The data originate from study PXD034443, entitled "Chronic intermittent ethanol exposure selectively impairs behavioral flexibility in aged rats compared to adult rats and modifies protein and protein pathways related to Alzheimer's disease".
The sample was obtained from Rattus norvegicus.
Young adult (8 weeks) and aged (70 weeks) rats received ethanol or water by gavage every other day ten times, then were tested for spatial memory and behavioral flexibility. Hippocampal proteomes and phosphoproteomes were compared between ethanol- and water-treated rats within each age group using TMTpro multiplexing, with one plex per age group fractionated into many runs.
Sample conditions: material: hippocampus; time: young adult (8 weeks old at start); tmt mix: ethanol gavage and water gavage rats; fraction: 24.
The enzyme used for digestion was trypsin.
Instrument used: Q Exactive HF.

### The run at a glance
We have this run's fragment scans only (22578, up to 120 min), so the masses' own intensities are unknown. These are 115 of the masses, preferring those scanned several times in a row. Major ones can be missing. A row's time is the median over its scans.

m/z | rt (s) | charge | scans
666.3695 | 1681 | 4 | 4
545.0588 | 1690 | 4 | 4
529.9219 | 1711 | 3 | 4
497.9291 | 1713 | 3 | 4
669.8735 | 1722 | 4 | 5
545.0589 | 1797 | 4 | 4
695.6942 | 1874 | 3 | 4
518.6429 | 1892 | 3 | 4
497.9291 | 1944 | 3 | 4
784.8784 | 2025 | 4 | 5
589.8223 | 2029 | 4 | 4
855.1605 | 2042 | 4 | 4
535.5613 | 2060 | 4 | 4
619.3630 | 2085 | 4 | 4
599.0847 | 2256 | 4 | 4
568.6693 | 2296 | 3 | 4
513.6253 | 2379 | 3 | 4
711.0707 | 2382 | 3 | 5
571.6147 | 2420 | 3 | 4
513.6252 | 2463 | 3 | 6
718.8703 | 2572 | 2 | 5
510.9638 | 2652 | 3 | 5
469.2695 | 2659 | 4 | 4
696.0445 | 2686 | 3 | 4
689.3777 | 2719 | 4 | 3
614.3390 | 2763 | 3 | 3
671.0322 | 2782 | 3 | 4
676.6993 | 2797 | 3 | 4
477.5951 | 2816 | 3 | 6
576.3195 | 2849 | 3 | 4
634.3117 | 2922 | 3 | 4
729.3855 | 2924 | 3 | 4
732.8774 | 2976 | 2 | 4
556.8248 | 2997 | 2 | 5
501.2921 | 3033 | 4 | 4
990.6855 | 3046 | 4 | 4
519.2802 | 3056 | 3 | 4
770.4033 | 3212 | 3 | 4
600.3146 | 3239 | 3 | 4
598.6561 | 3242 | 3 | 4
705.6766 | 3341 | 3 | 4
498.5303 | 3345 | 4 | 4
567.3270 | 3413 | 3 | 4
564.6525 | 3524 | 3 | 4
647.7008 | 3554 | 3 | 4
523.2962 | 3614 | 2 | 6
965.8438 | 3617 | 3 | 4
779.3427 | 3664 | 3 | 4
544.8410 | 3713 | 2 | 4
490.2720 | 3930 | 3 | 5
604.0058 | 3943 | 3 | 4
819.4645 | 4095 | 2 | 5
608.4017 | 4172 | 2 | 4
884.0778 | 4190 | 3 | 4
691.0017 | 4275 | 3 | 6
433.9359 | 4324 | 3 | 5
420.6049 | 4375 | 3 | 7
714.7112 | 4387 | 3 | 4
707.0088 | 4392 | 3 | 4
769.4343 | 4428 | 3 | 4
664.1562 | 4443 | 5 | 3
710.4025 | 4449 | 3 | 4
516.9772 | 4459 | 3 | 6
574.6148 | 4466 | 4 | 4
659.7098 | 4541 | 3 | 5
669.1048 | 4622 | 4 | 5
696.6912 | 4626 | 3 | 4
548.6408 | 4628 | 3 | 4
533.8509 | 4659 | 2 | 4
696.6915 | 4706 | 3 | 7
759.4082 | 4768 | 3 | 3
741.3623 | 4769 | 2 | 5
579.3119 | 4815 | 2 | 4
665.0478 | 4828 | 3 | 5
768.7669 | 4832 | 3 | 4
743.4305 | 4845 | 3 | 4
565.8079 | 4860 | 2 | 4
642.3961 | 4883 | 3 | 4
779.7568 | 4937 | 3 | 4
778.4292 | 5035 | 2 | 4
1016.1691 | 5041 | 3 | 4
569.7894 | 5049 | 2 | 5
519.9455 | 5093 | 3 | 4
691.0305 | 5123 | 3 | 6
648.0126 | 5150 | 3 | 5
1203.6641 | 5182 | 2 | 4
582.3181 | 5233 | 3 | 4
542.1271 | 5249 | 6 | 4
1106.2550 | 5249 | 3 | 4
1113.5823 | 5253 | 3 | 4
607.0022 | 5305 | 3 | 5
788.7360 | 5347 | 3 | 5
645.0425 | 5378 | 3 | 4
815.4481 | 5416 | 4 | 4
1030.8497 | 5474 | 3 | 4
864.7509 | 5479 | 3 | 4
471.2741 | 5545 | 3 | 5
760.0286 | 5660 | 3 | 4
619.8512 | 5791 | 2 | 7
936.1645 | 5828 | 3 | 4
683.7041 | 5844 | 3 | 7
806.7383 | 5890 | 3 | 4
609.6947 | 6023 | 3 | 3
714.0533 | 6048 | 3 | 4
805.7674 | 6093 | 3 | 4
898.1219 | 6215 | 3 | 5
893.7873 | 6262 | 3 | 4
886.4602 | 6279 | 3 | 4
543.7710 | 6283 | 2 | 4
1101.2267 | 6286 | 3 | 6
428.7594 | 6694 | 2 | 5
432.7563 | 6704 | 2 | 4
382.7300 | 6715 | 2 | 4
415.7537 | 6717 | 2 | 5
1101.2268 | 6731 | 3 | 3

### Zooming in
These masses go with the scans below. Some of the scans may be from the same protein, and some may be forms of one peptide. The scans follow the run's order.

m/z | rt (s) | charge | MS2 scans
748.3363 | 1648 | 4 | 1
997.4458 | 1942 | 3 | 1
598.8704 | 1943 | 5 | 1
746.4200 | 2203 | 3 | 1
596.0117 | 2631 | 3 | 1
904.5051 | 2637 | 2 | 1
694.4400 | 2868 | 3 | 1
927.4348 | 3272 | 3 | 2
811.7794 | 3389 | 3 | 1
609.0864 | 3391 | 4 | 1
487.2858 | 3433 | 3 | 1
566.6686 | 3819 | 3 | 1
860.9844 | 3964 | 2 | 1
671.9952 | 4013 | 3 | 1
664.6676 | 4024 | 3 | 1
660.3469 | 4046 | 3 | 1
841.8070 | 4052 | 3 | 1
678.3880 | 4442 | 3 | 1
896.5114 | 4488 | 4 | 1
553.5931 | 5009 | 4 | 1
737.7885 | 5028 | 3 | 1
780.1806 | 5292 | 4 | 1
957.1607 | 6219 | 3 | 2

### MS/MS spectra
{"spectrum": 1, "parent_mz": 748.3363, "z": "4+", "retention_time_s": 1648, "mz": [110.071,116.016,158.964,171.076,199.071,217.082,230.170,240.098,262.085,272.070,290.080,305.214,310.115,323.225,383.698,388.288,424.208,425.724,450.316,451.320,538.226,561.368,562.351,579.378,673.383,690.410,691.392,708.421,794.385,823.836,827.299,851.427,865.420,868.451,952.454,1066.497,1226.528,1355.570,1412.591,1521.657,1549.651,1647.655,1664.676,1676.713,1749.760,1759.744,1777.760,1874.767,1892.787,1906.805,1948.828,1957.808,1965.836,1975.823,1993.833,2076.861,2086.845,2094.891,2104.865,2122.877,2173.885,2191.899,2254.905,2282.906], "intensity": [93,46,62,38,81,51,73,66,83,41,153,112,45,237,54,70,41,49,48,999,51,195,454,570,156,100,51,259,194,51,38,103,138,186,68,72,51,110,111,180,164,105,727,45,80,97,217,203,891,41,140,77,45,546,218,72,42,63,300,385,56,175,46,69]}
Best hit: [TMTpro]-TDSGEASNC[Carbamidomethyl]EGHDLDTEC[Carbamidomethyl]EQK[TMTpro] (confidence 99%)
Fragment ions: Imm-H = 110.071 | DT-H2O internal = 199.071 | DT internal = 217.082 | C[Carbamidomethyl]E-CO internal = 262.085 | C[Carbamidomethyl]E-H2O internal = 272.070 | C[Carbamidomethyl]E internal = 290.080 | cleaved tag = 305.214 | GHD internal = 310.115 | y4-H2O++ = 425.724 | y1 = 451.320 | y2-H2O = 561.368 | y2-NH3 = 562.351 | y2 = 579.378 | y3-H2O = 690.410 | y3-NH3 = 691.392 | y3 = 708.421 | b5 = 794.385 | b13-H2O++ = 823.836 | y4-NH3 = 851.427 | b6 = 865.420 | y4 = 868.451 | b7 = 952.454 | b8 = 1066.497 | b9 = 1226.528 | b10 = 1355.570 | b11 = 1412.591 | a12 = 1521.657 | b12 = 1549.651 | b13-NH3 = 1647.655 | b13 = 1664.676 | a14 = 1749.760 | b14-H2O = 1759.744 | b14 = 1777.760 | b15-H2O = 1874.767 | b15 = 1892.787 | y13-H2O = 1906.805 | a16 = 1965.836 | b16-H2O = 1975.823 | b16 = 1993.833 | a17 = 2094.891 | b17-H2O = 2104.865 | b17 = 2122.877 | a18 = 2254.905 | b18 = 2282.906

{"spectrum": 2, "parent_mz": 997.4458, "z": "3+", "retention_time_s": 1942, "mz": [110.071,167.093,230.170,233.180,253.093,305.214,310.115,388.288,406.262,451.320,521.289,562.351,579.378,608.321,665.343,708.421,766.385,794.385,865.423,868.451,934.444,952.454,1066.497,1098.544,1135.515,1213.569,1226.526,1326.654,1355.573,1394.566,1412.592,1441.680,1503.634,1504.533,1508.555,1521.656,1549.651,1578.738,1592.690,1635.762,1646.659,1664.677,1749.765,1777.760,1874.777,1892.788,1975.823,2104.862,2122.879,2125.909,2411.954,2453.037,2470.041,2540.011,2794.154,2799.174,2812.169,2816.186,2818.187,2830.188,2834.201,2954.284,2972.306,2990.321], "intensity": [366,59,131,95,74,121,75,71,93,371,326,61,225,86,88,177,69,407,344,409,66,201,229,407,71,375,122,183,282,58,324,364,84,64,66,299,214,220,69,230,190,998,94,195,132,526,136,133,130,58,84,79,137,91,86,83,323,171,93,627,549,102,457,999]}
Same neutral mass as scan 1, in a different charge state, but 5 min later. Shared peaks include that scan's b13, b14, b15, b17, y1, y2, y3 and y4.
Best hit: [TMTpro]-TDSGEASNC[Carbamidomethyl]EGHDLDTEC[Carbamidomethyl]EQK[TMTpro] (confidence 99%)
Fragment ions: Imm-H = 110.071 | HD internal = 253.093 | cleaved tag = 305.214 | GHD internal = 310.115 | b1 = 406.262 | y1 = 451.320 | b2 = 521.289 | y2-NH3 = 562.351 | y2 = 579.378 | b3 = 608.321 | b4 = 665.343 | y3 = 708.421 | a5 = 766.385 | b5 = 794.385 | b6 = 865.423 | y4 = 868.451 | b7-H2O = 934.444 | b7 = 952.454 | b8 = 1066.497 | y6 = 1098.544 | y7 = 1213.569 | b9 = 1226.526 | y8 = 1326.654 | b10 = 1355.573 | b11 = 1412.592 | y9 = 1441.680 | a12 = 1521.656 | b12 = 1549.651 | y10 = 1578.738 | y11 = 1635.762 | b13-H2O = 1646.659 | b13 = 1664.677 | a14 = 1749.765 | b14 = 1777.760 | b15-H2O = 1874.777 | b15 = 1892.788 | b16-H2O = 1975.823 | b17-H2O = 2104.862 | b17 = 2122.879 | y15 = 2125.909 | b19 = 2411.954 | y19 = 2470.041 | b20 = 2540.011 | precursor = 2990.321

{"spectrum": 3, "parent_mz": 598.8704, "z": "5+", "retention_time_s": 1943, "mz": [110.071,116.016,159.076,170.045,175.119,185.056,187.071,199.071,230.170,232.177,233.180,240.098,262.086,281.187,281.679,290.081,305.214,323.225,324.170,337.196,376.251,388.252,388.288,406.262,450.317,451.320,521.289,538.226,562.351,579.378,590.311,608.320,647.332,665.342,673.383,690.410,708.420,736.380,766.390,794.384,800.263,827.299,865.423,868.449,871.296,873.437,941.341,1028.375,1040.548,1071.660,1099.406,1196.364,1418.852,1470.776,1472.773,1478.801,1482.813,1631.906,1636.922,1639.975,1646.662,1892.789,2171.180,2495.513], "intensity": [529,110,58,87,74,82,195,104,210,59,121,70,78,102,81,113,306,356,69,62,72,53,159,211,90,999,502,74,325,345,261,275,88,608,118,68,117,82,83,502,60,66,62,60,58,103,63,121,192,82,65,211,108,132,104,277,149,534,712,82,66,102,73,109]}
The same neutral mass as scan 2, in a different charge state and at about the same time. Shared peaks include that scan's b4, b5, b6, b15, y1, y2, y3 and y4.
Best hit: [TMTpro]-TDSGEASNC[Carbamidomethyl]EGHDLDTEC[Carbamidomethyl]EQK[TMTpro] (confidence 99%)
Fragment ions: Imm-H = 110.071 | AS internal = 159.076 | GE internal = 187.071 | C[Carbamidomethyl]E-CO internal = 262.086 | y2-NH3++ = 281.679 | C[Carbamidomethyl]E internal = 290.081 | cleaved tag = 305.214 | b1 = 406.262 | y1 = 451.320 | b2 = 521.289 | y2-NH3 = 562.351 | y2 = 579.378 | b3-H2O = 590.311 | b3 = 608.320 | b4-H2O = 647.332 | b4 = 665.342 | y3-H2O = 690.410 | y3 = 708.420 | a5 = 766.390 | b5 = 794.384 | b6 = 865.423 | y4 = 868.449 | b13-H2O = 1646.662 | b15 = 1892.789

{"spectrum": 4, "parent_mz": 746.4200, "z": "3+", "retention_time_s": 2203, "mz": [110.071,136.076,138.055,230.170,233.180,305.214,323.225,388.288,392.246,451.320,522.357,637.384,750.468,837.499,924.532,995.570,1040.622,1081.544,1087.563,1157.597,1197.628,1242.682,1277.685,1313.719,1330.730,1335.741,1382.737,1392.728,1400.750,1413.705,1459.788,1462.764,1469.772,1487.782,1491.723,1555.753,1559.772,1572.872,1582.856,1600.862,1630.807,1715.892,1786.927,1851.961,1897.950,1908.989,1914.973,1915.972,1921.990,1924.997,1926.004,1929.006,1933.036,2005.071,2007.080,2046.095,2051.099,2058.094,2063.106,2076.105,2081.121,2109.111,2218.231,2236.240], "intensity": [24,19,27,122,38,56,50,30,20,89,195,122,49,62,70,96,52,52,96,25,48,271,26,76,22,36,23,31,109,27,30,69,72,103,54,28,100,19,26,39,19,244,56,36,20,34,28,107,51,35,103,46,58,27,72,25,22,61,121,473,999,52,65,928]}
Best hit: [TMTpro]-SK[TMTpro]SESDASSLDAK[TMTpro] (confidence 99%)
Fragment ions: cleaved tag = 305.214 | b1 = 392.246 | y1 = 451.320 | y2 = 522.357 | y3 = 637.384 | y4 = 750.468 | y5 = 837.499 | y6 = 924.532 | y7 = 995.570 | b4 = 1040.622 | y9 = 1197.628 | b6 = 1242.682 | b7 = 1313.719 | b8-H2O = 1382.737 | b8 = 1400.750 | y11 = 1413.705 | a9 = 1459.788 | b9-H2O = 1469.772 | b9 = 1487.782 | a10 = 1572.872 | b10-H2O = 1582.856 | b10 = 1600.862 | b11 = 1715.892 | b12 = 1786.927

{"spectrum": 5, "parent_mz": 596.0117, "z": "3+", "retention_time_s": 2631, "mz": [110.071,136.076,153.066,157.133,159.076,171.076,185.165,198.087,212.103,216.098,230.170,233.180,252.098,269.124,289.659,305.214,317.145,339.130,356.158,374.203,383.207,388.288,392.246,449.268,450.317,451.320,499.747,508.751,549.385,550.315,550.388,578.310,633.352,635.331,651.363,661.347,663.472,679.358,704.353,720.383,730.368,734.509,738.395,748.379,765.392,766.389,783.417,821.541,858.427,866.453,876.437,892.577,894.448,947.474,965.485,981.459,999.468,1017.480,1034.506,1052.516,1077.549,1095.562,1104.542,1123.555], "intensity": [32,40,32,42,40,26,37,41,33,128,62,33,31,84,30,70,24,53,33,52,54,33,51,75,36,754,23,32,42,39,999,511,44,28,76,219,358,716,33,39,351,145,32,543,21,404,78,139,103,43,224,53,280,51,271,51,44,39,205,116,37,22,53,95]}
Best hit: [TMTpro]-SGETSQASAIVK[TMTpro] (confidence 99%)
Fragment ions: AS internal = 159.076 | SQ-H2O internal = 198.087 | SQ internal = 216.098 | cleaved tag = 305.214 | TSQ internal = 317.145 | b1 = 392.246 | b2 = 449.268 | y1 = 451.320 | a3 = 550.315 | y2 = 550.388 | b3 = 578.310 | a4 = 651.363 | b4-H2O = 661.347 | y3 = 663.472 | b4 = 679.358 | y4 = 734.509 | a5 = 738.395 | b5-H2O = 748.379 | b5 = 766.389 | y5 = 821.541 | a6 = 866.453 | b6-H2O = 876.437 | y6 = 892.577 | b6 = 894.448 | b7-H2O = 947.474 | b7 = 965.485 | b8-H2O = 1034.506 | b8 = 1052.516 | a9 = 1095.562 | b9 = 1123.555

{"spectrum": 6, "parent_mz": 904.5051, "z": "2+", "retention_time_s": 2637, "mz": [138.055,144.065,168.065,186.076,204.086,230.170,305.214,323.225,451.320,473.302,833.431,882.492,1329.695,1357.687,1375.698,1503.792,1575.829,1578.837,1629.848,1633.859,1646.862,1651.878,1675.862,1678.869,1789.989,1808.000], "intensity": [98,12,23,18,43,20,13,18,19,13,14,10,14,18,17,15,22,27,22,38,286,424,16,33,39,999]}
Best hit: [TMTpro]-SGETSQASAIVK[TMTpro] with a sodium ion in place of a proton (+21.982 Da); the site is not settled (confidence 30%)
Fragment ions: cleaved tag = 305.214 | y1 = 451.320 | a11 = 1329.695 | b11 = 1357.687 | precursor = 1808.000

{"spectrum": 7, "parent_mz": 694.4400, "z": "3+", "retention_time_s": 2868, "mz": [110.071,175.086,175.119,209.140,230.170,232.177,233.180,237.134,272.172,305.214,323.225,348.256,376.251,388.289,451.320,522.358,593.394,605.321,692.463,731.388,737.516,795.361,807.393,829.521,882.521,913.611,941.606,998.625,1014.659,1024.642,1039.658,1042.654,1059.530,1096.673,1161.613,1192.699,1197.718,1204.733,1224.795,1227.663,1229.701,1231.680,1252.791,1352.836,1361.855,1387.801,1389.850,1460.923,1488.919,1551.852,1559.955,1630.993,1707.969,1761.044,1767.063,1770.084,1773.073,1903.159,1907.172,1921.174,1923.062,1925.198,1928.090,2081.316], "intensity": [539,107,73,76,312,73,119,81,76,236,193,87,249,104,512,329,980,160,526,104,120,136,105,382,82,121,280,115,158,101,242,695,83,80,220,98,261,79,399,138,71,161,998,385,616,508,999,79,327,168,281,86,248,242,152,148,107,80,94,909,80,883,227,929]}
Best hit: [TMTpro]-K[TMTpro]GFTPLHVAAK[TMTpro] (confidence 99%)
Fragment ions: Imm-H = 110.071 | HV-CO internal = 209.140 | HV internal = 237.134 | cleaved tag = 305.214 | y1 = 451.320 | y2 = 522.358 | y3 = 593.394 | y4 = 692.463 | b1 = 737.516 | y5 = 829.521 | a3 = 913.611 | b3 = 941.606 | a4 = 1014.659 | b4-H2O = 1024.642 | y7 = 1039.658 | b4 = 1042.654 | a6 = 1224.795 | b6 = 1252.791 | a7 = 1361.855 | b7 = 1389.850 | a8 = 1460.923 | b8 = 1488.919 | b9 = 1559.955 | b10 = 1630.993 | precursor = 2081.316

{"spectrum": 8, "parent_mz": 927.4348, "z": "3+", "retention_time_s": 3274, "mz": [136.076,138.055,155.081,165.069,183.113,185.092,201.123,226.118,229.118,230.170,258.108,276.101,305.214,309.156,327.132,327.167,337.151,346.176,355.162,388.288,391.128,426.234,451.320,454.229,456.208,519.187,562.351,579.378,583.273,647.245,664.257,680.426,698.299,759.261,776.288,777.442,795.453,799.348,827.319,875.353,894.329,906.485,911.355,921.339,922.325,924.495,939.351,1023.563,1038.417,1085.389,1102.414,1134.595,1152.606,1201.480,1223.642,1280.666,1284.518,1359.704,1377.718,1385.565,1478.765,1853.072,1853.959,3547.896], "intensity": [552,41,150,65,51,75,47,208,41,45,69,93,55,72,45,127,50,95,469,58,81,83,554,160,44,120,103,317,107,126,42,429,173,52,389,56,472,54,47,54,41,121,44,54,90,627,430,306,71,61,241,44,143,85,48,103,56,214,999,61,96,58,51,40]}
Best hit: M[Oxidation]QDQQEYYVTTPGAEVEDTQK[TMTpro] (confidence 99%)
Fragment ions: Imm-Y = 136.076 | PG internal = 155.081 | VT-H2O internal = 183.113 | VT internal = 201.123 | PGA internal = 226.118 | EV internal = 229.118 | QE internal = 258.108 | b2 = 276.101 | cleaved tag = 305.214 | b3-CH4SO = 327.132 | TPGA internal = 327.167 | PGAE internal = 355.162 | b3 = 391.128 | y1 = 451.320 | PGAEV internal = 454.229 | b4 = 519.187 | y2-NH3 = 562.351 | y2 = 579.378 | PGAEVE internal = 583.273 | b5 = 647.245 | y3 = 680.426 | b6-NH3 = 759.261 | b6 = 776.288 | y4-H2O = 777.442 | y4 = 795.453 | b7-CH4SO = 875.353 | y5-H2O = 906.485 | a7 = 911.355 | b7-H2O = 921.339 | b7-NH3 = 922.325 | y5 = 924.495 | b7 = 939.351 | y6 = 1023.563 | b8-CH4SO = 1038.417 | b8-NH3 = 1085.389 | b8 = 1102.414 | y7-H2O = 1134.595 | y7 = 1152.606 | b9 = 1201.480 | y8 = 1223.642 | y9 = 1280.666 | b10-H2O = 1284.518 | y10-H2O = 1359.704 | y10 = 1377.718 | b11-H2O = 1385.565 | y11 = 1478.765

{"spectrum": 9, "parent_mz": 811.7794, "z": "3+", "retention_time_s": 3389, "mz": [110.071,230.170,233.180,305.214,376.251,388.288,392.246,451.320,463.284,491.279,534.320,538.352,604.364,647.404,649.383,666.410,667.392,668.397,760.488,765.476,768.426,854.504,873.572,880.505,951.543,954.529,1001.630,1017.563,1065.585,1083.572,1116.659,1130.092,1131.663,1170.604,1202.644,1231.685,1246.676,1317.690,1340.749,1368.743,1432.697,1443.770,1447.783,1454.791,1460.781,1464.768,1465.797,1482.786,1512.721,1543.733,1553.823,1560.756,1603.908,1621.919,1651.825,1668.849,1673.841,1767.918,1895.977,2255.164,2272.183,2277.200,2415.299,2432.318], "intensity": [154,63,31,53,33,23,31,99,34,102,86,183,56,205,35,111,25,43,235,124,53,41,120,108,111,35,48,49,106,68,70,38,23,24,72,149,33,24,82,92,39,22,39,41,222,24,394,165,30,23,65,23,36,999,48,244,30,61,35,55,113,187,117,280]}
Best hit: [TMTpro]-SAALLLQN[Deamidated]DHNADVQSK[TMTpro] (confidence 99%)
Fragment ions: Imm-H = 110.071 | cleaved tag = 305.214 | b1 = 392.246 | y1 = 451.320 | b2 = 463.284 | b3 = 534.320 | y2 = 538.352 | b4 = 647.404 | y3-NH3 = 649.383 | y3 = 666.410 | b5 = 760.488 | y4 = 765.476 | b6 = 873.572 | y5 = 880.505 | y6 = 951.543 | b7 = 1001.630 | y7 = 1065.585 | b8 = 1116.659 | y8 = 1202.644 | b9 = 1231.685 | a10 = 1340.749 | b10 = 1368.743 | y10 = 1432.697 | a11 = 1454.791 | b11-H2O = 1464.768 | b11 = 1482.786 | y11-NH3 = 1543.733 | b12 = 1553.823 | y11 = 1560.756 | b13-NH3 = 1651.825 | b13 = 1668.849 | y12 = 1673.841 | b14 = 1767.918 | b15 = 1895.977

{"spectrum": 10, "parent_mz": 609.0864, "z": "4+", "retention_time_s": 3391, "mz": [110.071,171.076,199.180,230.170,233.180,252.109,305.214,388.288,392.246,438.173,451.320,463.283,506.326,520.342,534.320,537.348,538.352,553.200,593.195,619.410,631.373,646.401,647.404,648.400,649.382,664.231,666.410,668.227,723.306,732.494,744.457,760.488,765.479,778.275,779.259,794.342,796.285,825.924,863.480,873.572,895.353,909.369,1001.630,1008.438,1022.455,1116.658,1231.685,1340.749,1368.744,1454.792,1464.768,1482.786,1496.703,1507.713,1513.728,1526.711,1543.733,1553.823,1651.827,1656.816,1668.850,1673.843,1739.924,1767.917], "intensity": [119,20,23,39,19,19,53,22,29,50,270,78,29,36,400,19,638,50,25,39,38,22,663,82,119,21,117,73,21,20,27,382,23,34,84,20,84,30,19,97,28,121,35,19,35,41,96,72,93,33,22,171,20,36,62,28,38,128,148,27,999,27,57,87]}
Same neutral mass as scan 9, at another charge and at about the same time. The peaks in common include that scan's b12, b13, b14, y1, y2, y3, y4 and y12.
Best hit: [TMTpro]-SAALLLQN[Deamidated]DHNADVQSK[TMTpro] (confidence 98%)
Fragment ions: Imm-H = 110.071 | HN internal = 252.109 | cleaved tag = 305.214 | b1 = 392.246 | DHNA internal = 438.173 | y1 = 451.320 | b2 = 463.283 | a3 = 506.326 | y2-H2O = 520.342 | b3 = 534.320 | y2 = 538.352 | a4 = 619.410 | b4 = 647.404 | y3-H2O = 648.400 | y3-NH3 = 649.382 | y3 = 666.410 | a5 = 732.494 | b5 = 760.488 | y4 = 765.479 | b13-H2O++ = 825.924 | y5-NH3 = 863.480 | b6 = 873.572 | b7 = 1001.630 | b8 = 1116.658 | b9 = 1231.685 | a10 = 1340.749 | b10 = 1368.744 | a11 = 1454.792 | b11-H2O = 1464.768 | b11 = 1482.786 | y11-NH3 = 1543.733 | b12 = 1553.823 | b13-NH3 = 1651.827 | y12-NH3 = 1656.816 | b13 = 1668.850 | y12 = 1673.843 | a14 = 1739.924 | b14 = 1767.917

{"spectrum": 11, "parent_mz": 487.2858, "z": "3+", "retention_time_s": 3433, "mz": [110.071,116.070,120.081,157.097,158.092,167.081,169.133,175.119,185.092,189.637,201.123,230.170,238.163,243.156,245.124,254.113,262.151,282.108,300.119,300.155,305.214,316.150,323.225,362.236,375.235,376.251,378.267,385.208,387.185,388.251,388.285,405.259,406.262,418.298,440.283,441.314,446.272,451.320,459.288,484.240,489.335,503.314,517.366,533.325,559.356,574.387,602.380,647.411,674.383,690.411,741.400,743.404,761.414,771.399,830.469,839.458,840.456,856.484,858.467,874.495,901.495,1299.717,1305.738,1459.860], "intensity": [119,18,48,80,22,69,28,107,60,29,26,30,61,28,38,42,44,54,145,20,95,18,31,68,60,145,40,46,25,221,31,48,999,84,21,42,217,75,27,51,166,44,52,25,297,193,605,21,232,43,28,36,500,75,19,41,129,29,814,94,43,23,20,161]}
Best hit: [TMTpro]-TPVPSDIAISR (confidence 99%)
Fragment ions: PS-CO internal = 157.097 | y1-NH3 = 158.092 | PS-H2O internal = 167.081 | y1 = 175.119 | PS internal = 185.092 | IS internal = 201.123 | y2-NH3 = 245.124 | y2 = 262.151 | PSD-H2O internal = 282.108 | PSD internal = 300.119 | DIA internal = 300.155 | cleaved tag = 305.214 | SDI internal = 316.150 | y3 = 375.235 | a1 = 378.267 | SDIA internal = 387.185 | b1 = 406.262 | y4 = 446.272 | PSDIA internal = 484.240 | b2 = 503.314 | y5 = 559.356 | a3 = 574.387 | b3 = 602.380 | y6 = 674.383 | y7-H2O = 743.404 | y7 = 761.414 | y8-H2O = 840.456 | y8 = 858.467 | b6 = 901.495

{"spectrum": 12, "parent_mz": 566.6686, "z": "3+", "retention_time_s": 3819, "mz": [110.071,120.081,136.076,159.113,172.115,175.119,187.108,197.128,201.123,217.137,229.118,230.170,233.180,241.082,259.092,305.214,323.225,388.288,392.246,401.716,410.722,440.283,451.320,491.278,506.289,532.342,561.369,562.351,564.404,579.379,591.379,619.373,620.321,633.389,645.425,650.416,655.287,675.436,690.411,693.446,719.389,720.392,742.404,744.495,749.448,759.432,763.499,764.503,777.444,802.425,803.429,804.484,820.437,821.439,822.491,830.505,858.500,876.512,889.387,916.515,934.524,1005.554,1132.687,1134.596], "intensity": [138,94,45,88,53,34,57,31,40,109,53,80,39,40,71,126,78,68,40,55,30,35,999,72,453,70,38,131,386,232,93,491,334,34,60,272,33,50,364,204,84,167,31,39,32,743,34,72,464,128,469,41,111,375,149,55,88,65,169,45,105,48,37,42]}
Best hit: [TMTpro]-SNLASVEELK[TMTpro] (confidence 99%)
Fragment ions: SV-CO internal = 159.113 | SV internal = 187.108 | VE-CO internal = 201.123 | VE internal = 229.118 | EE-H2O internal = 241.082 | EE internal = 259.092 | cleaved tag = 305.214 | b1 = 392.246 | y1 = 451.320 | b2 = 506.289 | y2 = 564.404 | a3 = 591.379 | b3 = 619.373 | y3-H2O = 675.436 | b4 = 690.411 | y3 = 693.446 | a5 = 749.448 | b5-H2O = 759.432 | b5 = 777.444 | y4-H2O = 804.484 | y4 = 822.491 | b6-H2O = 858.500 | b6 = 876.512 | b7 = 1005.554 | b8 = 1134.596

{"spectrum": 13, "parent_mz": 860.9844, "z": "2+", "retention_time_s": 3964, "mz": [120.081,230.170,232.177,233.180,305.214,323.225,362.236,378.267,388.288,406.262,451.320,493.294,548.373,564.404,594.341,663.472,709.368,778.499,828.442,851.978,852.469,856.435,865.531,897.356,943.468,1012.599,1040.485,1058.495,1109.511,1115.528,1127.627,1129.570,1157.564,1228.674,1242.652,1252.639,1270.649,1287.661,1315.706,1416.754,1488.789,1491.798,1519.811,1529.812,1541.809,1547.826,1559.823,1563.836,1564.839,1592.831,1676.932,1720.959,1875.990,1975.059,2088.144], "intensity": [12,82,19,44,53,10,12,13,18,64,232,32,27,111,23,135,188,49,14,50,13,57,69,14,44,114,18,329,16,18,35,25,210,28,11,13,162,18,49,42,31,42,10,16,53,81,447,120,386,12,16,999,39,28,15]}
Best hit: [TMTpro]-TSTDFSDVIK[TMTpro] (confidence 99%)
Fragment ions: Imm-F = 120.081 | cleaved tag = 305.214 | a1 = 378.267 | b1 = 406.262 | y1 = 451.320 | b2 = 493.294 | y2 = 564.404 | b3 = 594.341 | y3 = 663.472 | b4 = 709.368 | y4 = 778.499 | a5 = 828.442 | precursor-H2O++ = 851.978 | precursor-NH3++ = 852.469 | b5 = 856.435 | y5 = 865.531 | b6 = 943.468 | y6 = 1012.599 | b7-H2O = 1040.485 | b7 = 1058.495 | y7 = 1127.627 | a8 = 1129.570 | b8 = 1157.564 | y8 = 1228.674 | a9 = 1242.652 | b9-H2O = 1252.639 | b9 = 1270.649 | y9 = 1315.706 | precursor = 1720.959

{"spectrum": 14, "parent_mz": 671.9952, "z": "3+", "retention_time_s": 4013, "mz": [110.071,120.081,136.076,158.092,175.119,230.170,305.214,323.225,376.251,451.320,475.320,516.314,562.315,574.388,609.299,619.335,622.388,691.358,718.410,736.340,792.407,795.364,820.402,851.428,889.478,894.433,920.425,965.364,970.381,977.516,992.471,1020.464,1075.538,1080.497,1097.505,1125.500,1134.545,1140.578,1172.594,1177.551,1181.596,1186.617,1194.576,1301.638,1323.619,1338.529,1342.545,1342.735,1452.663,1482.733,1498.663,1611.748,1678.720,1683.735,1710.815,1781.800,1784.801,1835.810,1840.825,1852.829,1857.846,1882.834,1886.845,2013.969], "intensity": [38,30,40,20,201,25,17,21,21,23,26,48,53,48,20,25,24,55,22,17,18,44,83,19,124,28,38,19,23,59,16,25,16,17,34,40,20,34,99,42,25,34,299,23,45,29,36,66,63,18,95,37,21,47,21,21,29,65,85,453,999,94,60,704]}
Best hit: [TMTpro]-AGEEEPGEPFEIVER + a sodium ion in place of a proton (+21.982 Da) (site open) (confidence 90%)
Fragment ions: Imm-F = 120.081 | y1-NH3 = 158.092 | y1 = 175.119 | cleaved tag = 305.214 | b1 = 376.251 | y4 = 516.314 | b3 = 562.315 | b4 = 691.358 | a5 = 792.407 | b5 = 820.402 | y7 = 889.478 | y9-NH3 = 1080.497 | a8 = 1097.505 | b8 = 1125.500 | y10-NH3 = 1177.551 | y10 = 1194.576 | y11 = 1323.619 | y12 = 1452.663 | b11 = 1498.663 | b12 = 1611.748 | b13 = 1710.815 | precursor = 2013.969

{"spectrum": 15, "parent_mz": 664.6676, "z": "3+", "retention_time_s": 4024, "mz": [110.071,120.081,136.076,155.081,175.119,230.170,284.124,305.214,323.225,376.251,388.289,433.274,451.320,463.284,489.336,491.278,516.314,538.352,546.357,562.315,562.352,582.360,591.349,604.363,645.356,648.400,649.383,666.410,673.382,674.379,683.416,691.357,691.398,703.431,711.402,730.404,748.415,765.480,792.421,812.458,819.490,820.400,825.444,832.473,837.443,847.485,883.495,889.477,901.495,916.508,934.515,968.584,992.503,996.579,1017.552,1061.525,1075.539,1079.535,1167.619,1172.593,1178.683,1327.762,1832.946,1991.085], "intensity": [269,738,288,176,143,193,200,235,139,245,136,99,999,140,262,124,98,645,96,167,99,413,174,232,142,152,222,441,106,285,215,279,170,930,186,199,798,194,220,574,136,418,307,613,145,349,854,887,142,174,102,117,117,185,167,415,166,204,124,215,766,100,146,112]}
Compared with scan 14, the neutral mass is about 21.98 Da lighter. Shared peaks include scan 14's b1, b3, b4, b5, y1, y4 and y7. Shifted by that mass: that scan's y10 to 1172.593.
Best hit: [TMTpro]-AGEEEPGEPFEIVER (confidence 99%)
Fragment ions: Imm-F = 120.081 | y1 = 175.119 | EPG internal = 284.124 | cleaved tag = 305.214 | b1 = 376.251 | b2 = 433.274 | y4 = 516.314 | b3 = 562.315 | y5 = 645.356 | b4 = 691.357 | y6 = 792.421 | b5 = 820.400 | y7 = 889.477 | y9 = 1075.539 | y10 = 1172.593
Looks chimeric with: [TMTpro]-EGVIEC[Carbamidomethyl]SFVQSK[TMTpro] [z=3] - y1 = 451.320 | b2 = 491.278 | y2 = 538.352 | y3 = 666.410 | b4 = 703.431 | y4 = 765.480 | b5 = 832.473 | b6 = 992.503 | b7 = 1079.535

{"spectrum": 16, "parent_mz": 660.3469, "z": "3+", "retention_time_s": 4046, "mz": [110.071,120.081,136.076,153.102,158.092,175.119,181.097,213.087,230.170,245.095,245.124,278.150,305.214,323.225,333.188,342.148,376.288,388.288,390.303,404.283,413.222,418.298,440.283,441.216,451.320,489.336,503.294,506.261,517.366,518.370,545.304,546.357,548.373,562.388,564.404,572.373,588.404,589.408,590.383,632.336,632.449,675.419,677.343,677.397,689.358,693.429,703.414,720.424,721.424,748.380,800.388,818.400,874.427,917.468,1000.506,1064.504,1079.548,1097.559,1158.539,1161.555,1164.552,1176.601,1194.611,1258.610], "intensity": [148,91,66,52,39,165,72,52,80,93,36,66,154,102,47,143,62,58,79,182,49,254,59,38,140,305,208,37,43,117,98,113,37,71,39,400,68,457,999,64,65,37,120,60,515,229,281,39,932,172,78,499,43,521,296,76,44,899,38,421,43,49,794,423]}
Best hit: [TMTpro]-LATMPPM[Oxidation]VEGEGLASR (confidence 99%)
Fragment ions: y1-NH3 = 158.092 | y1 = 175.119 | PM[Oxidation] internal = 245.095 | y2-NH3 = 245.124 | cleaved tag = 305.214 | y3 = 333.188 | PPM[Oxidation] internal = 342.148 | a1 = 390.303 | b1 = 418.298 | PPM[Oxidation]V internal = 441.216 | b2 = 489.336 | y5 = 503.294 | a3 = 562.388 | b3-H2O = 572.373 | b3 = 590.383 | y6 = 632.336 | y7 = 689.358 | a4 = 693.429 | b4-H2O = 703.414 | b4 = 721.424 | y8-H2O = 800.388 | y8 = 818.400 | y9 = 917.468 | y10-CH4SO = 1000.506 | y10 = 1064.504 | y11-CH4SO = 1097.559 | y11 = 1161.555 | y12-CH4SO = 1194.611 | y12 = 1258.610

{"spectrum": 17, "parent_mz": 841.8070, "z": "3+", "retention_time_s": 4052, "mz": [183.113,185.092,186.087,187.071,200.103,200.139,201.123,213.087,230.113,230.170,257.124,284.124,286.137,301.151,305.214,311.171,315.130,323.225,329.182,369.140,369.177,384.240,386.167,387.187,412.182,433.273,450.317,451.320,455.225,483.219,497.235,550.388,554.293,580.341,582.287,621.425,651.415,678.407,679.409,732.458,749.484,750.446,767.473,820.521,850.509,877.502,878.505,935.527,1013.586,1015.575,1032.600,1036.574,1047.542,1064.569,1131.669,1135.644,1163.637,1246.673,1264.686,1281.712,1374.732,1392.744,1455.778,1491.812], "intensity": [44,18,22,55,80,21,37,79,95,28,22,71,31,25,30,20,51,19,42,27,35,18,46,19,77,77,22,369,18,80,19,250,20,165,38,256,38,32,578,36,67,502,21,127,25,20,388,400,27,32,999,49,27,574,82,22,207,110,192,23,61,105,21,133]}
Best hit: [TMTpro]-QFVAQGEVTQVPDAQAVK[TMTpro] (confidence 99%)
Fragment ions: VT-H2O internal = 183.113 | PD-CO internal = 185.092 | QG internal = 186.087 | GE internal = 187.071 | AQ internal = 200.103 | VT internal = 201.123 | PD internal = 213.087 | TQ internal = 230.113 | AQG internal = 257.124 | PDA internal = 284.124 | GEV internal = 286.137 | cleaved tag = 305.214 | VTQ-H2O internal = 311.171 | QGE internal = 315.130 | VTQ internal = 329.182 | AQGE internal = 386.167 | GEVT internal = 387.187 | PDAQ internal = 412.182 | b1 = 433.273 | y1 = 451.320 | PDAQA internal = 483.219 | y2 = 550.388 | b2 = 580.341 | PDAQAV internal = 582.287 | y3 = 621.425 | a3 = 651.415 | b3 = 679.409 | y4-NH3 = 732.458 | y4 = 749.484 | b4 = 750.446 | y5 = 820.521 | a5 = 850.509 | b5 = 878.505 | b6 = 935.527 | y7-NH3 = 1015.575 | y7 = 1032.600 | a7 = 1036.574 | b7-NH3 = 1047.542 | b7 = 1064.569 | y8 = 1131.669 | a8 = 1135.644 | b8 = 1163.637 | b9-H2O = 1246.673 | b9 = 1264.686 | b10-H2O = 1374.732 | b10 = 1392.744 | b11 = 1491.812

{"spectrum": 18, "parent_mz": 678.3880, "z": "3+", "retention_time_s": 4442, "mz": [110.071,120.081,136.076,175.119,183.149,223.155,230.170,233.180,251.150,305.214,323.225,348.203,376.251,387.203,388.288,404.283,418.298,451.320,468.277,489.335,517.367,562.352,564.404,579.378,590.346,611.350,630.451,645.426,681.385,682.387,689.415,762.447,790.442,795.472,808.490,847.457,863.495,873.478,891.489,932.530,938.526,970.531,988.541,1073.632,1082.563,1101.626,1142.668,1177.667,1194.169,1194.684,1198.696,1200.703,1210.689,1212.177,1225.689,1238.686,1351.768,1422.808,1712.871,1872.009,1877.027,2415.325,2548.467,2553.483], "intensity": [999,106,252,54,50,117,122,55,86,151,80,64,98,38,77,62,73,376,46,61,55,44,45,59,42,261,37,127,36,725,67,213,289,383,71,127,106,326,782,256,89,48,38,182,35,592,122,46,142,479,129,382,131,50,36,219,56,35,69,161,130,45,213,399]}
Best hit: [TMTpro]-ALN[Ammonia-loss]GFTPLHIAC[Carbamidomethyl]K[TMTpro] (confidence 70%)
Fragment ions: Imm-H = 110.071 | Imm-F = 120.081 | LH-CO internal = 223.155 | LH internal = 251.150 | cleaved tag = 305.214 | PLH internal = 348.203 | b1 = 376.251 | y1 = 451.320 | b2 = 489.335 | y2 = 611.350 | y3 = 682.387 | a5 = 762.447 | b5 = 790.442 | y4 = 795.472 | a6 = 863.495 | b6-H2O = 873.478 | b6 = 891.489 | y5 = 932.530 | b7-H2O = 970.531 | b7 = 988.541 | a8 = 1073.632 | b8 = 1101.626 | y7 = 1142.668 | a9 = 1210.689 | b9 = 1238.686 | b10 = 1351.768 | b11 = 1422.808

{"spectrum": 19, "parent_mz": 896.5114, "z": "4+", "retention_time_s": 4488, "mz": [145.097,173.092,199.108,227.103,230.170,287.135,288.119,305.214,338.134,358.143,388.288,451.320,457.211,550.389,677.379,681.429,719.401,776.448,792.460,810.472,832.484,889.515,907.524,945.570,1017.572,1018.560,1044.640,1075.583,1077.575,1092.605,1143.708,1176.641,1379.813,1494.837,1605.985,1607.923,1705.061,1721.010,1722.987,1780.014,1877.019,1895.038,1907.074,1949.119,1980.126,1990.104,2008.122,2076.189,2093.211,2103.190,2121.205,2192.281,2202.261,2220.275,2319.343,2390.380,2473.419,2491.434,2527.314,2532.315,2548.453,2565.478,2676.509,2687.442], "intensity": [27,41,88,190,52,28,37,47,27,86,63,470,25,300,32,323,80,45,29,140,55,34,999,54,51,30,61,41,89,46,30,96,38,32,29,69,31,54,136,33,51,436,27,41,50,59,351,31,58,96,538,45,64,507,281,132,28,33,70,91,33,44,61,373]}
Best hit: TADLDK[TMTpro]EVNK[TMTpro]GDILVVATGQPEMVK[TMTpro] (confidence 99%)
Fragment ions: a2 = 145.097 | b2 = 173.092 | PE-CO internal = 199.108 | PE internal = 227.103 | TGQ internal = 287.135 | b3 = 288.119 | cleaved tag = 305.214 | PEM internal = 358.143 | y1 = 451.320 | PEMV internal = 457.211 | y2 = 550.389 | DK[TMTpro]E internal = 677.379 | y3 = 681.429 | NK[TMTpro]GD internal = 719.401 | DLDK[TMTpro] internal = 776.448 | y4-H2O = 792.460 | y4 = 810.472 | y5-H2O = 889.515 | y5 = 907.524 | y6-H2O = 1017.572 | y6-NH3 = 1018.560 | y7-NH3 = 1075.583 | b7 = 1077.575 | y7 = 1092.605 | b8 = 1176.641 | b10 = 1722.987 | b11 = 1780.014 | b12-H2O = 1877.019 | b12 = 1895.038 | a13 = 1980.126 | b13-H2O = 1990.104 | b13 = 2008.122 | a14 = 2093.211 | b14-H2O = 2103.190 | b14 = 2121.205 | a15 = 2192.281 | b15-H2O = 2202.261 | b15 = 2220.275 | b16 = 2319.343 | b17 = 2390.380 | b18-H2O = 2473.419 | b18 = 2491.434 | b19 = 2548.453 | b20 = 2676.509

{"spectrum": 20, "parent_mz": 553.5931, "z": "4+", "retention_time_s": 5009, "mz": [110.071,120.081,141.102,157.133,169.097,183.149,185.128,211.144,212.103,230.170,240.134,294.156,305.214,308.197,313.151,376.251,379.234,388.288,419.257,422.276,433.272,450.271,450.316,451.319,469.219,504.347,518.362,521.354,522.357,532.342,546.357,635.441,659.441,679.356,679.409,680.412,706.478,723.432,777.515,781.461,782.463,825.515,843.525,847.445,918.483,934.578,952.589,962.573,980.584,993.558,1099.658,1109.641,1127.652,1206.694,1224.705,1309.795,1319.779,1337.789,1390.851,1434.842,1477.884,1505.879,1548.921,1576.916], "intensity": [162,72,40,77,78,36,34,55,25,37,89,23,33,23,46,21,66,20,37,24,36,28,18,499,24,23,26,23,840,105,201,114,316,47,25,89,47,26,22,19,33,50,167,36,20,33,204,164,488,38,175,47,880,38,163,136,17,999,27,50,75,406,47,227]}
Best hit: [TMTpro]-AGILPSHFPLPAAIAK[TMTpro] (confidence 99%)
Fragment ions: Imm-H = 110.071 | Imm-F = 120.081 | PA-CO internal = 141.102 | AI-CO internal = 157.133 | PA internal = 169.097 | LP-CO internal = 183.149 | AI internal = 185.128 | LP internal = 211.144 | PAA internal = 240.134 | cleaved tag = 305.214 | PLP internal = 308.197 | b1 = 376.251 | PLPA internal = 379.234 | b2 = 433.272 | PLPAA internal = 450.271 | y1 = 451.319 | PSHF internal = 469.219 | y2-H2O = 504.347 | a3 = 518.362 | y2 = 522.357 | b3 = 546.357 | y3 = 635.441 | b4 = 659.441 | PSHFPL internal = 679.356 | y4 = 706.478 | y5 = 777.515 | b6-H2O = 825.515 | b6 = 843.525 | a7 = 952.589 | b7-H2O = 962.573 | b7 = 980.584 | a8 = 1099.658 | b8-H2O = 1109.641 | b8 = 1127.652 | b9-H2O = 1206.694 | b9 = 1224.705 | a10 = 1309.795 | b10-H2O = 1319.779 | b10 = 1337.789 | b11 = 1434.842 | a12 = 1477.884 | b12 = 1505.879 | a13 = 1548.921 | b13 = 1576.916

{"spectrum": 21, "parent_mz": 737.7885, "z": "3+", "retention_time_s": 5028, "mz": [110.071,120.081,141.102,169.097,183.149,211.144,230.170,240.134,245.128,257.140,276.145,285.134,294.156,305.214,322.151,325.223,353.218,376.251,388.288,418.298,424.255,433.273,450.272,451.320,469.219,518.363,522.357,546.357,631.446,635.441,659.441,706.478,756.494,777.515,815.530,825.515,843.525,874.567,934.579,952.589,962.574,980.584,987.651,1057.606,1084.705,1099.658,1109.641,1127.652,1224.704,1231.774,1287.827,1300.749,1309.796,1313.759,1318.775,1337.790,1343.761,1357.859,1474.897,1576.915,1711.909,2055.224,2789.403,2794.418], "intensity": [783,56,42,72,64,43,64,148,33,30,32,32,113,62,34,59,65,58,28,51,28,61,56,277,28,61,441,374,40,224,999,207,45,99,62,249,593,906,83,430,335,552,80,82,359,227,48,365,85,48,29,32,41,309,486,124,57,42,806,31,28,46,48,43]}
The same neutral mass as scan 20, at another charge and at about the same time. The peaks in common include that scan's b9, b10, b13, y1, y2, y3, y4 and y5.
Best hit: [TMTpro]-AGILPSHFPLPAAIAK[TMTpro] (confidence 99%)
Fragment ions: Imm-H = 110.071 | Imm-F = 120.081 | PA-CO internal = 141.102 | PA internal = 169.097 | LP-CO internal = 183.149 | LP internal = 211.144 | PAA internal = 240.134 | FP internal = 245.128 | HF-CO internal = 257.140 | HF internal = 285.134 | cleaved tag = 305.214 | PSH internal = 322.151 | LPAA internal = 353.218 | b1 = 376.251 | PAAIA internal = 424.255 | b2 = 433.273 | PLPAA internal = 450.272 | y1 = 451.320 | PSHF internal = 469.219 | a3 = 518.363 | y2 = 522.357 | b3 = 546.357 | a4 = 631.446 | y3 = 635.441 | b4 = 659.441 | y4 = 706.478 | b5 = 756.494 | y5 = 777.515 | a6 = 815.530 | b6-H2O = 825.515 | b6 = 843.525 | y6 = 874.567 | a7 = 952.589 | b7-H2O = 962.574 | b7 = 980.584 | y7 = 987.651 | y8 = 1084.705 | a8 = 1099.658 | b8-H2O = 1109.641 | b8 = 1127.652 | b9 = 1224.704 | y9 = 1231.774 | a10 = 1309.796 | b10 = 1337.790 | b13 = 1576.915

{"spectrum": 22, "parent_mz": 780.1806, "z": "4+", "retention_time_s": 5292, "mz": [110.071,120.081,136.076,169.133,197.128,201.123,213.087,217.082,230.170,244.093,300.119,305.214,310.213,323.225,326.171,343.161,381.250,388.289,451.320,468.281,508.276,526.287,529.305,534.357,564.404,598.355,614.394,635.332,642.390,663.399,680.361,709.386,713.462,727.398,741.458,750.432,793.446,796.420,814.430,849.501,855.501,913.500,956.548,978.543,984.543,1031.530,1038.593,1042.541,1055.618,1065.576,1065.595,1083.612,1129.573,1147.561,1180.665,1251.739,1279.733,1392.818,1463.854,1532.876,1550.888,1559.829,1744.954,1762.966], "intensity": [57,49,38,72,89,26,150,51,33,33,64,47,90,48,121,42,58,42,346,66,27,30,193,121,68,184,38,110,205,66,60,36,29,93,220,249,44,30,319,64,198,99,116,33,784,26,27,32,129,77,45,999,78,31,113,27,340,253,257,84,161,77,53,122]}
Best hit: [TMTpro]-SHLVNEVPVLASPDLLSEVSEM[Oxidation]K[TMTpro] (confidence 99%)
Fragment ions: Imm-H = 110.071 | VP-CO internal = 169.133 | VP internal = 197.128 | LS internal = 201.123 | PD internal = 213.087 | SE internal = 217.082 | NE internal = 244.093 | SPD internal = 300.119 | cleaved tag = 305.214 | PVL internal = 310.213 | EVP internal = 326.171 | VNE internal = 343.161 | PVLA internal = 381.250 | y1 = 451.320 | PVLAS internal = 468.281 | PDLLS internal = 526.287 | b2 = 529.305 | y2-CH4SO = 534.357 | y2 = 598.355 | a3 = 614.394 | b3 = 642.390 | y3-CH4SO = 663.399 | y3-H2O = 709.386 | a4 = 713.462 | y3 = 727.398 | b4 = 741.458 | y4-CH4SO = 750.432 | y4-H2O = 796.420 | y4 = 814.430 | y5-CH4SO = 849.501 | b5 = 855.501 | y5 = 913.500 | a6 = 956.548 | y6-CH4SO = 978.543 | b6 = 984.543 | b17++ = 1038.593 | y6 = 1042.541 | a7 = 1055.618 | y7-CH4SO = 1065.576 | b7-H2O = 1065.595 | b7 = 1083.612 | y7 = 1129.573 | b8 = 1180.665 | a9 = 1251.739 | b9 = 1279.733 | b10 = 1392.818 | b11 = 1463.854 | b12-H2O = 1532.876 | b12 = 1550.888 | b14-H2O = 1744.954 | b14 = 1762.966

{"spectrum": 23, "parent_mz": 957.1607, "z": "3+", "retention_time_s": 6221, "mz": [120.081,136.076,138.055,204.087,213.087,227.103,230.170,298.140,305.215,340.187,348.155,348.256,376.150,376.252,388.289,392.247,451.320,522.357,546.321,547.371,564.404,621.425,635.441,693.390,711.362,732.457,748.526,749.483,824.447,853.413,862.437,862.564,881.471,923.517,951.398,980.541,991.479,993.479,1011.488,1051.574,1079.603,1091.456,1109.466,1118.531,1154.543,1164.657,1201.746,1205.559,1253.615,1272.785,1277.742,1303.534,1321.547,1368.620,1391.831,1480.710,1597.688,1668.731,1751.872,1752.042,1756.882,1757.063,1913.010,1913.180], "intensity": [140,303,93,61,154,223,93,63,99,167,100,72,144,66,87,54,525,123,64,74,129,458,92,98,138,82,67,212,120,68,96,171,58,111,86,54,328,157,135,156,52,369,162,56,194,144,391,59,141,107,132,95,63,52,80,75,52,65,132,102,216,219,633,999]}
Best hit: [TMTpro]-AS[Phospho]TFC[Carbamidomethyl]GTPDYIAPEILQGLK[TMTpro] (confidence 55%); [TMTpro]-AST[Phospho]FC[Carbamidomethyl]GTPDYIAPEILQGLK[TMTpro] (confidence 45%)
Localization is not certain.
Fragment ions, assuming the first: Imm-F = 120.081 | Imm-Y = 136.076 | APE internal = 298.140 | cleaved tag = 305.215 | PEI internal = 340.187 | a1 = 348.256 | PDY internal = 376.150 | b1 = 376.252 | y1 = 451.320 | b3-H3PO4 = 546.321 | y2 = 564.404 | y3 = 621.425 | b4-H3PO4 = 693.390 | y4-NH3 = 732.457 | y4 = 749.483 | b5-H3PO4 = 853.413 | y5 = 862.564 | b5 = 951.398 | b7-H3PO4 = 1011.488 | b7-H2O = 1091.456 | b7 = 1109.466 | y8 = 1201.746 | y9 = 1272.785 | b9-H2O = 1303.534 | b9 = 1321.547 | b11 = 1597.688 | b12 = 1668.731

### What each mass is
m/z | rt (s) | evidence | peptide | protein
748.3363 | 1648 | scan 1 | [TMTpro]-TDSGEASNC[Carbamidomethyl]EGHDLDTEC[Carbamidomethyl]EQK[TMTpro] | Ank2
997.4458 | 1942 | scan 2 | [TMTpro]-TDSGEASNC[Carbamidomethyl]EGHDLDTEC[Carbamidomethyl]EQK[TMTpro] | Ank2
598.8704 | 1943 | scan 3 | [TMTpro]-TDSGEASNC[Carbamidomethyl]EGHDLDTEC[Carbamidomethyl]EQK[TMTpro] | Ank2
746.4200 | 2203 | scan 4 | [TMTpro]-SK[TMTpro]SESDASSLDAK[TMTpro] | Ank2
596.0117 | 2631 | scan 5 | [TMTpro]-SGETSQASAIVK[TMTpro] | Ank2
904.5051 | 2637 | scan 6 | [TMTpro]-SGETSQASAIVK[TMTpro] and a sodium ion in place of a proton (+21.982 Da), position not fixed by the fragments (only a guess) | Ank2, if the peptide is right
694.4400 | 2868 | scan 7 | [TMTpro]-K[TMTpro]GFTPLHVAAK[TMTpro] | Ank2
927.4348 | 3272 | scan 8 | M[Oxidation]QDQQEYYVTTPGAEVEDTQK[TMTpro] | Ank2
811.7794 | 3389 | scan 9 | [TMTpro]-SAALLLQN[Deamidated]DHNADVQSK[TMTpro] | Ank2
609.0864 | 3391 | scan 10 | [TMTpro]-SAALLLQN[Deamidated]DHNADVQSK[TMTpro] | Ank2
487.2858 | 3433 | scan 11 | [TMTpro]-TPVPSDIAISR | Mthfd1
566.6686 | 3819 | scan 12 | [TMTpro]-SNLASVEELK[TMTpro] | Pdha1
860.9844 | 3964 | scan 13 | [TMTpro]-TSTDFSDVIK[TMTpro] | Ank2
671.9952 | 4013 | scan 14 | [TMTpro]-AGEEEPGEPFEIVER, carrying a sodium ion in place of a proton (+21.982 Da) at an undetermined site | Ank2
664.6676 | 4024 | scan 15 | [TMTpro]-AGEEEPGEPFEIVER | Ank2
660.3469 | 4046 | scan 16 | [TMTpro]-LATMPPM[Oxidation]VEGEGLASR | Ank2
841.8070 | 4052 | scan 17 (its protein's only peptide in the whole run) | [TMTpro]-QFVAQGEVTQVPDAQAVK[TMTpro] | Lgi3 (rests on one peptide)
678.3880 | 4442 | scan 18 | [TMTpro]-ALN[Ammonia-loss]GFTPLHIAC[Carbamidomethyl]K[TMTpro] (uncertain) | Ank2, if the peptide is right
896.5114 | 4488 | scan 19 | TADLDK[TMTpro]EVNK[TMTpro]GDILVVATGQPEMVK[TMTpro] | Mthfd1
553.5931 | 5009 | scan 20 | [TMTpro]-AGILPSHFPLPAAIAK[TMTpro] | Ank2
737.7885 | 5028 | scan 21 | [TMTpro]-AGILPSHFPLPAAIAK[TMTpro] | Ank2
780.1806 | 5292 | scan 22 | [TMTpro]-SHLVNEVPVLASPDLLSEVSEM[Oxidation]K[TMTpro] | Ank2
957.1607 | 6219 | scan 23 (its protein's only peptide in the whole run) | [TMTpro]-AS[Phospho]TFC[Carbamidomethyl]GTPDYIAPEILQGLK[TMTpro] (site uncertain) | Prkcd (rests on one peptide)

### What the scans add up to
- Scans 1, 2, 3, 4, 5, 7, 8, 9, 10, 13, 14, 15, 16, 20, 21 and 22: 11 peptides of Ankyrin 2 (Ank2, A0A0G2KAS9). These scans cover residues 222-238, 577-587, 1029-1044, 1504-1526, 1555-1569, 1676-1687, 2149-2158, 2492-2507, 2991-3011, 3395-3407 and 3762-3782 of its 4013 residues. Scans 6 and 18 may belong here too.
- Scans 11 and 19: 2 peptides of C-1-tetrahydrofolate synthase, cytoplasmic (Mthfd1, P27653). These scans cover residues 199-223 and 314-324 of its 935 residues.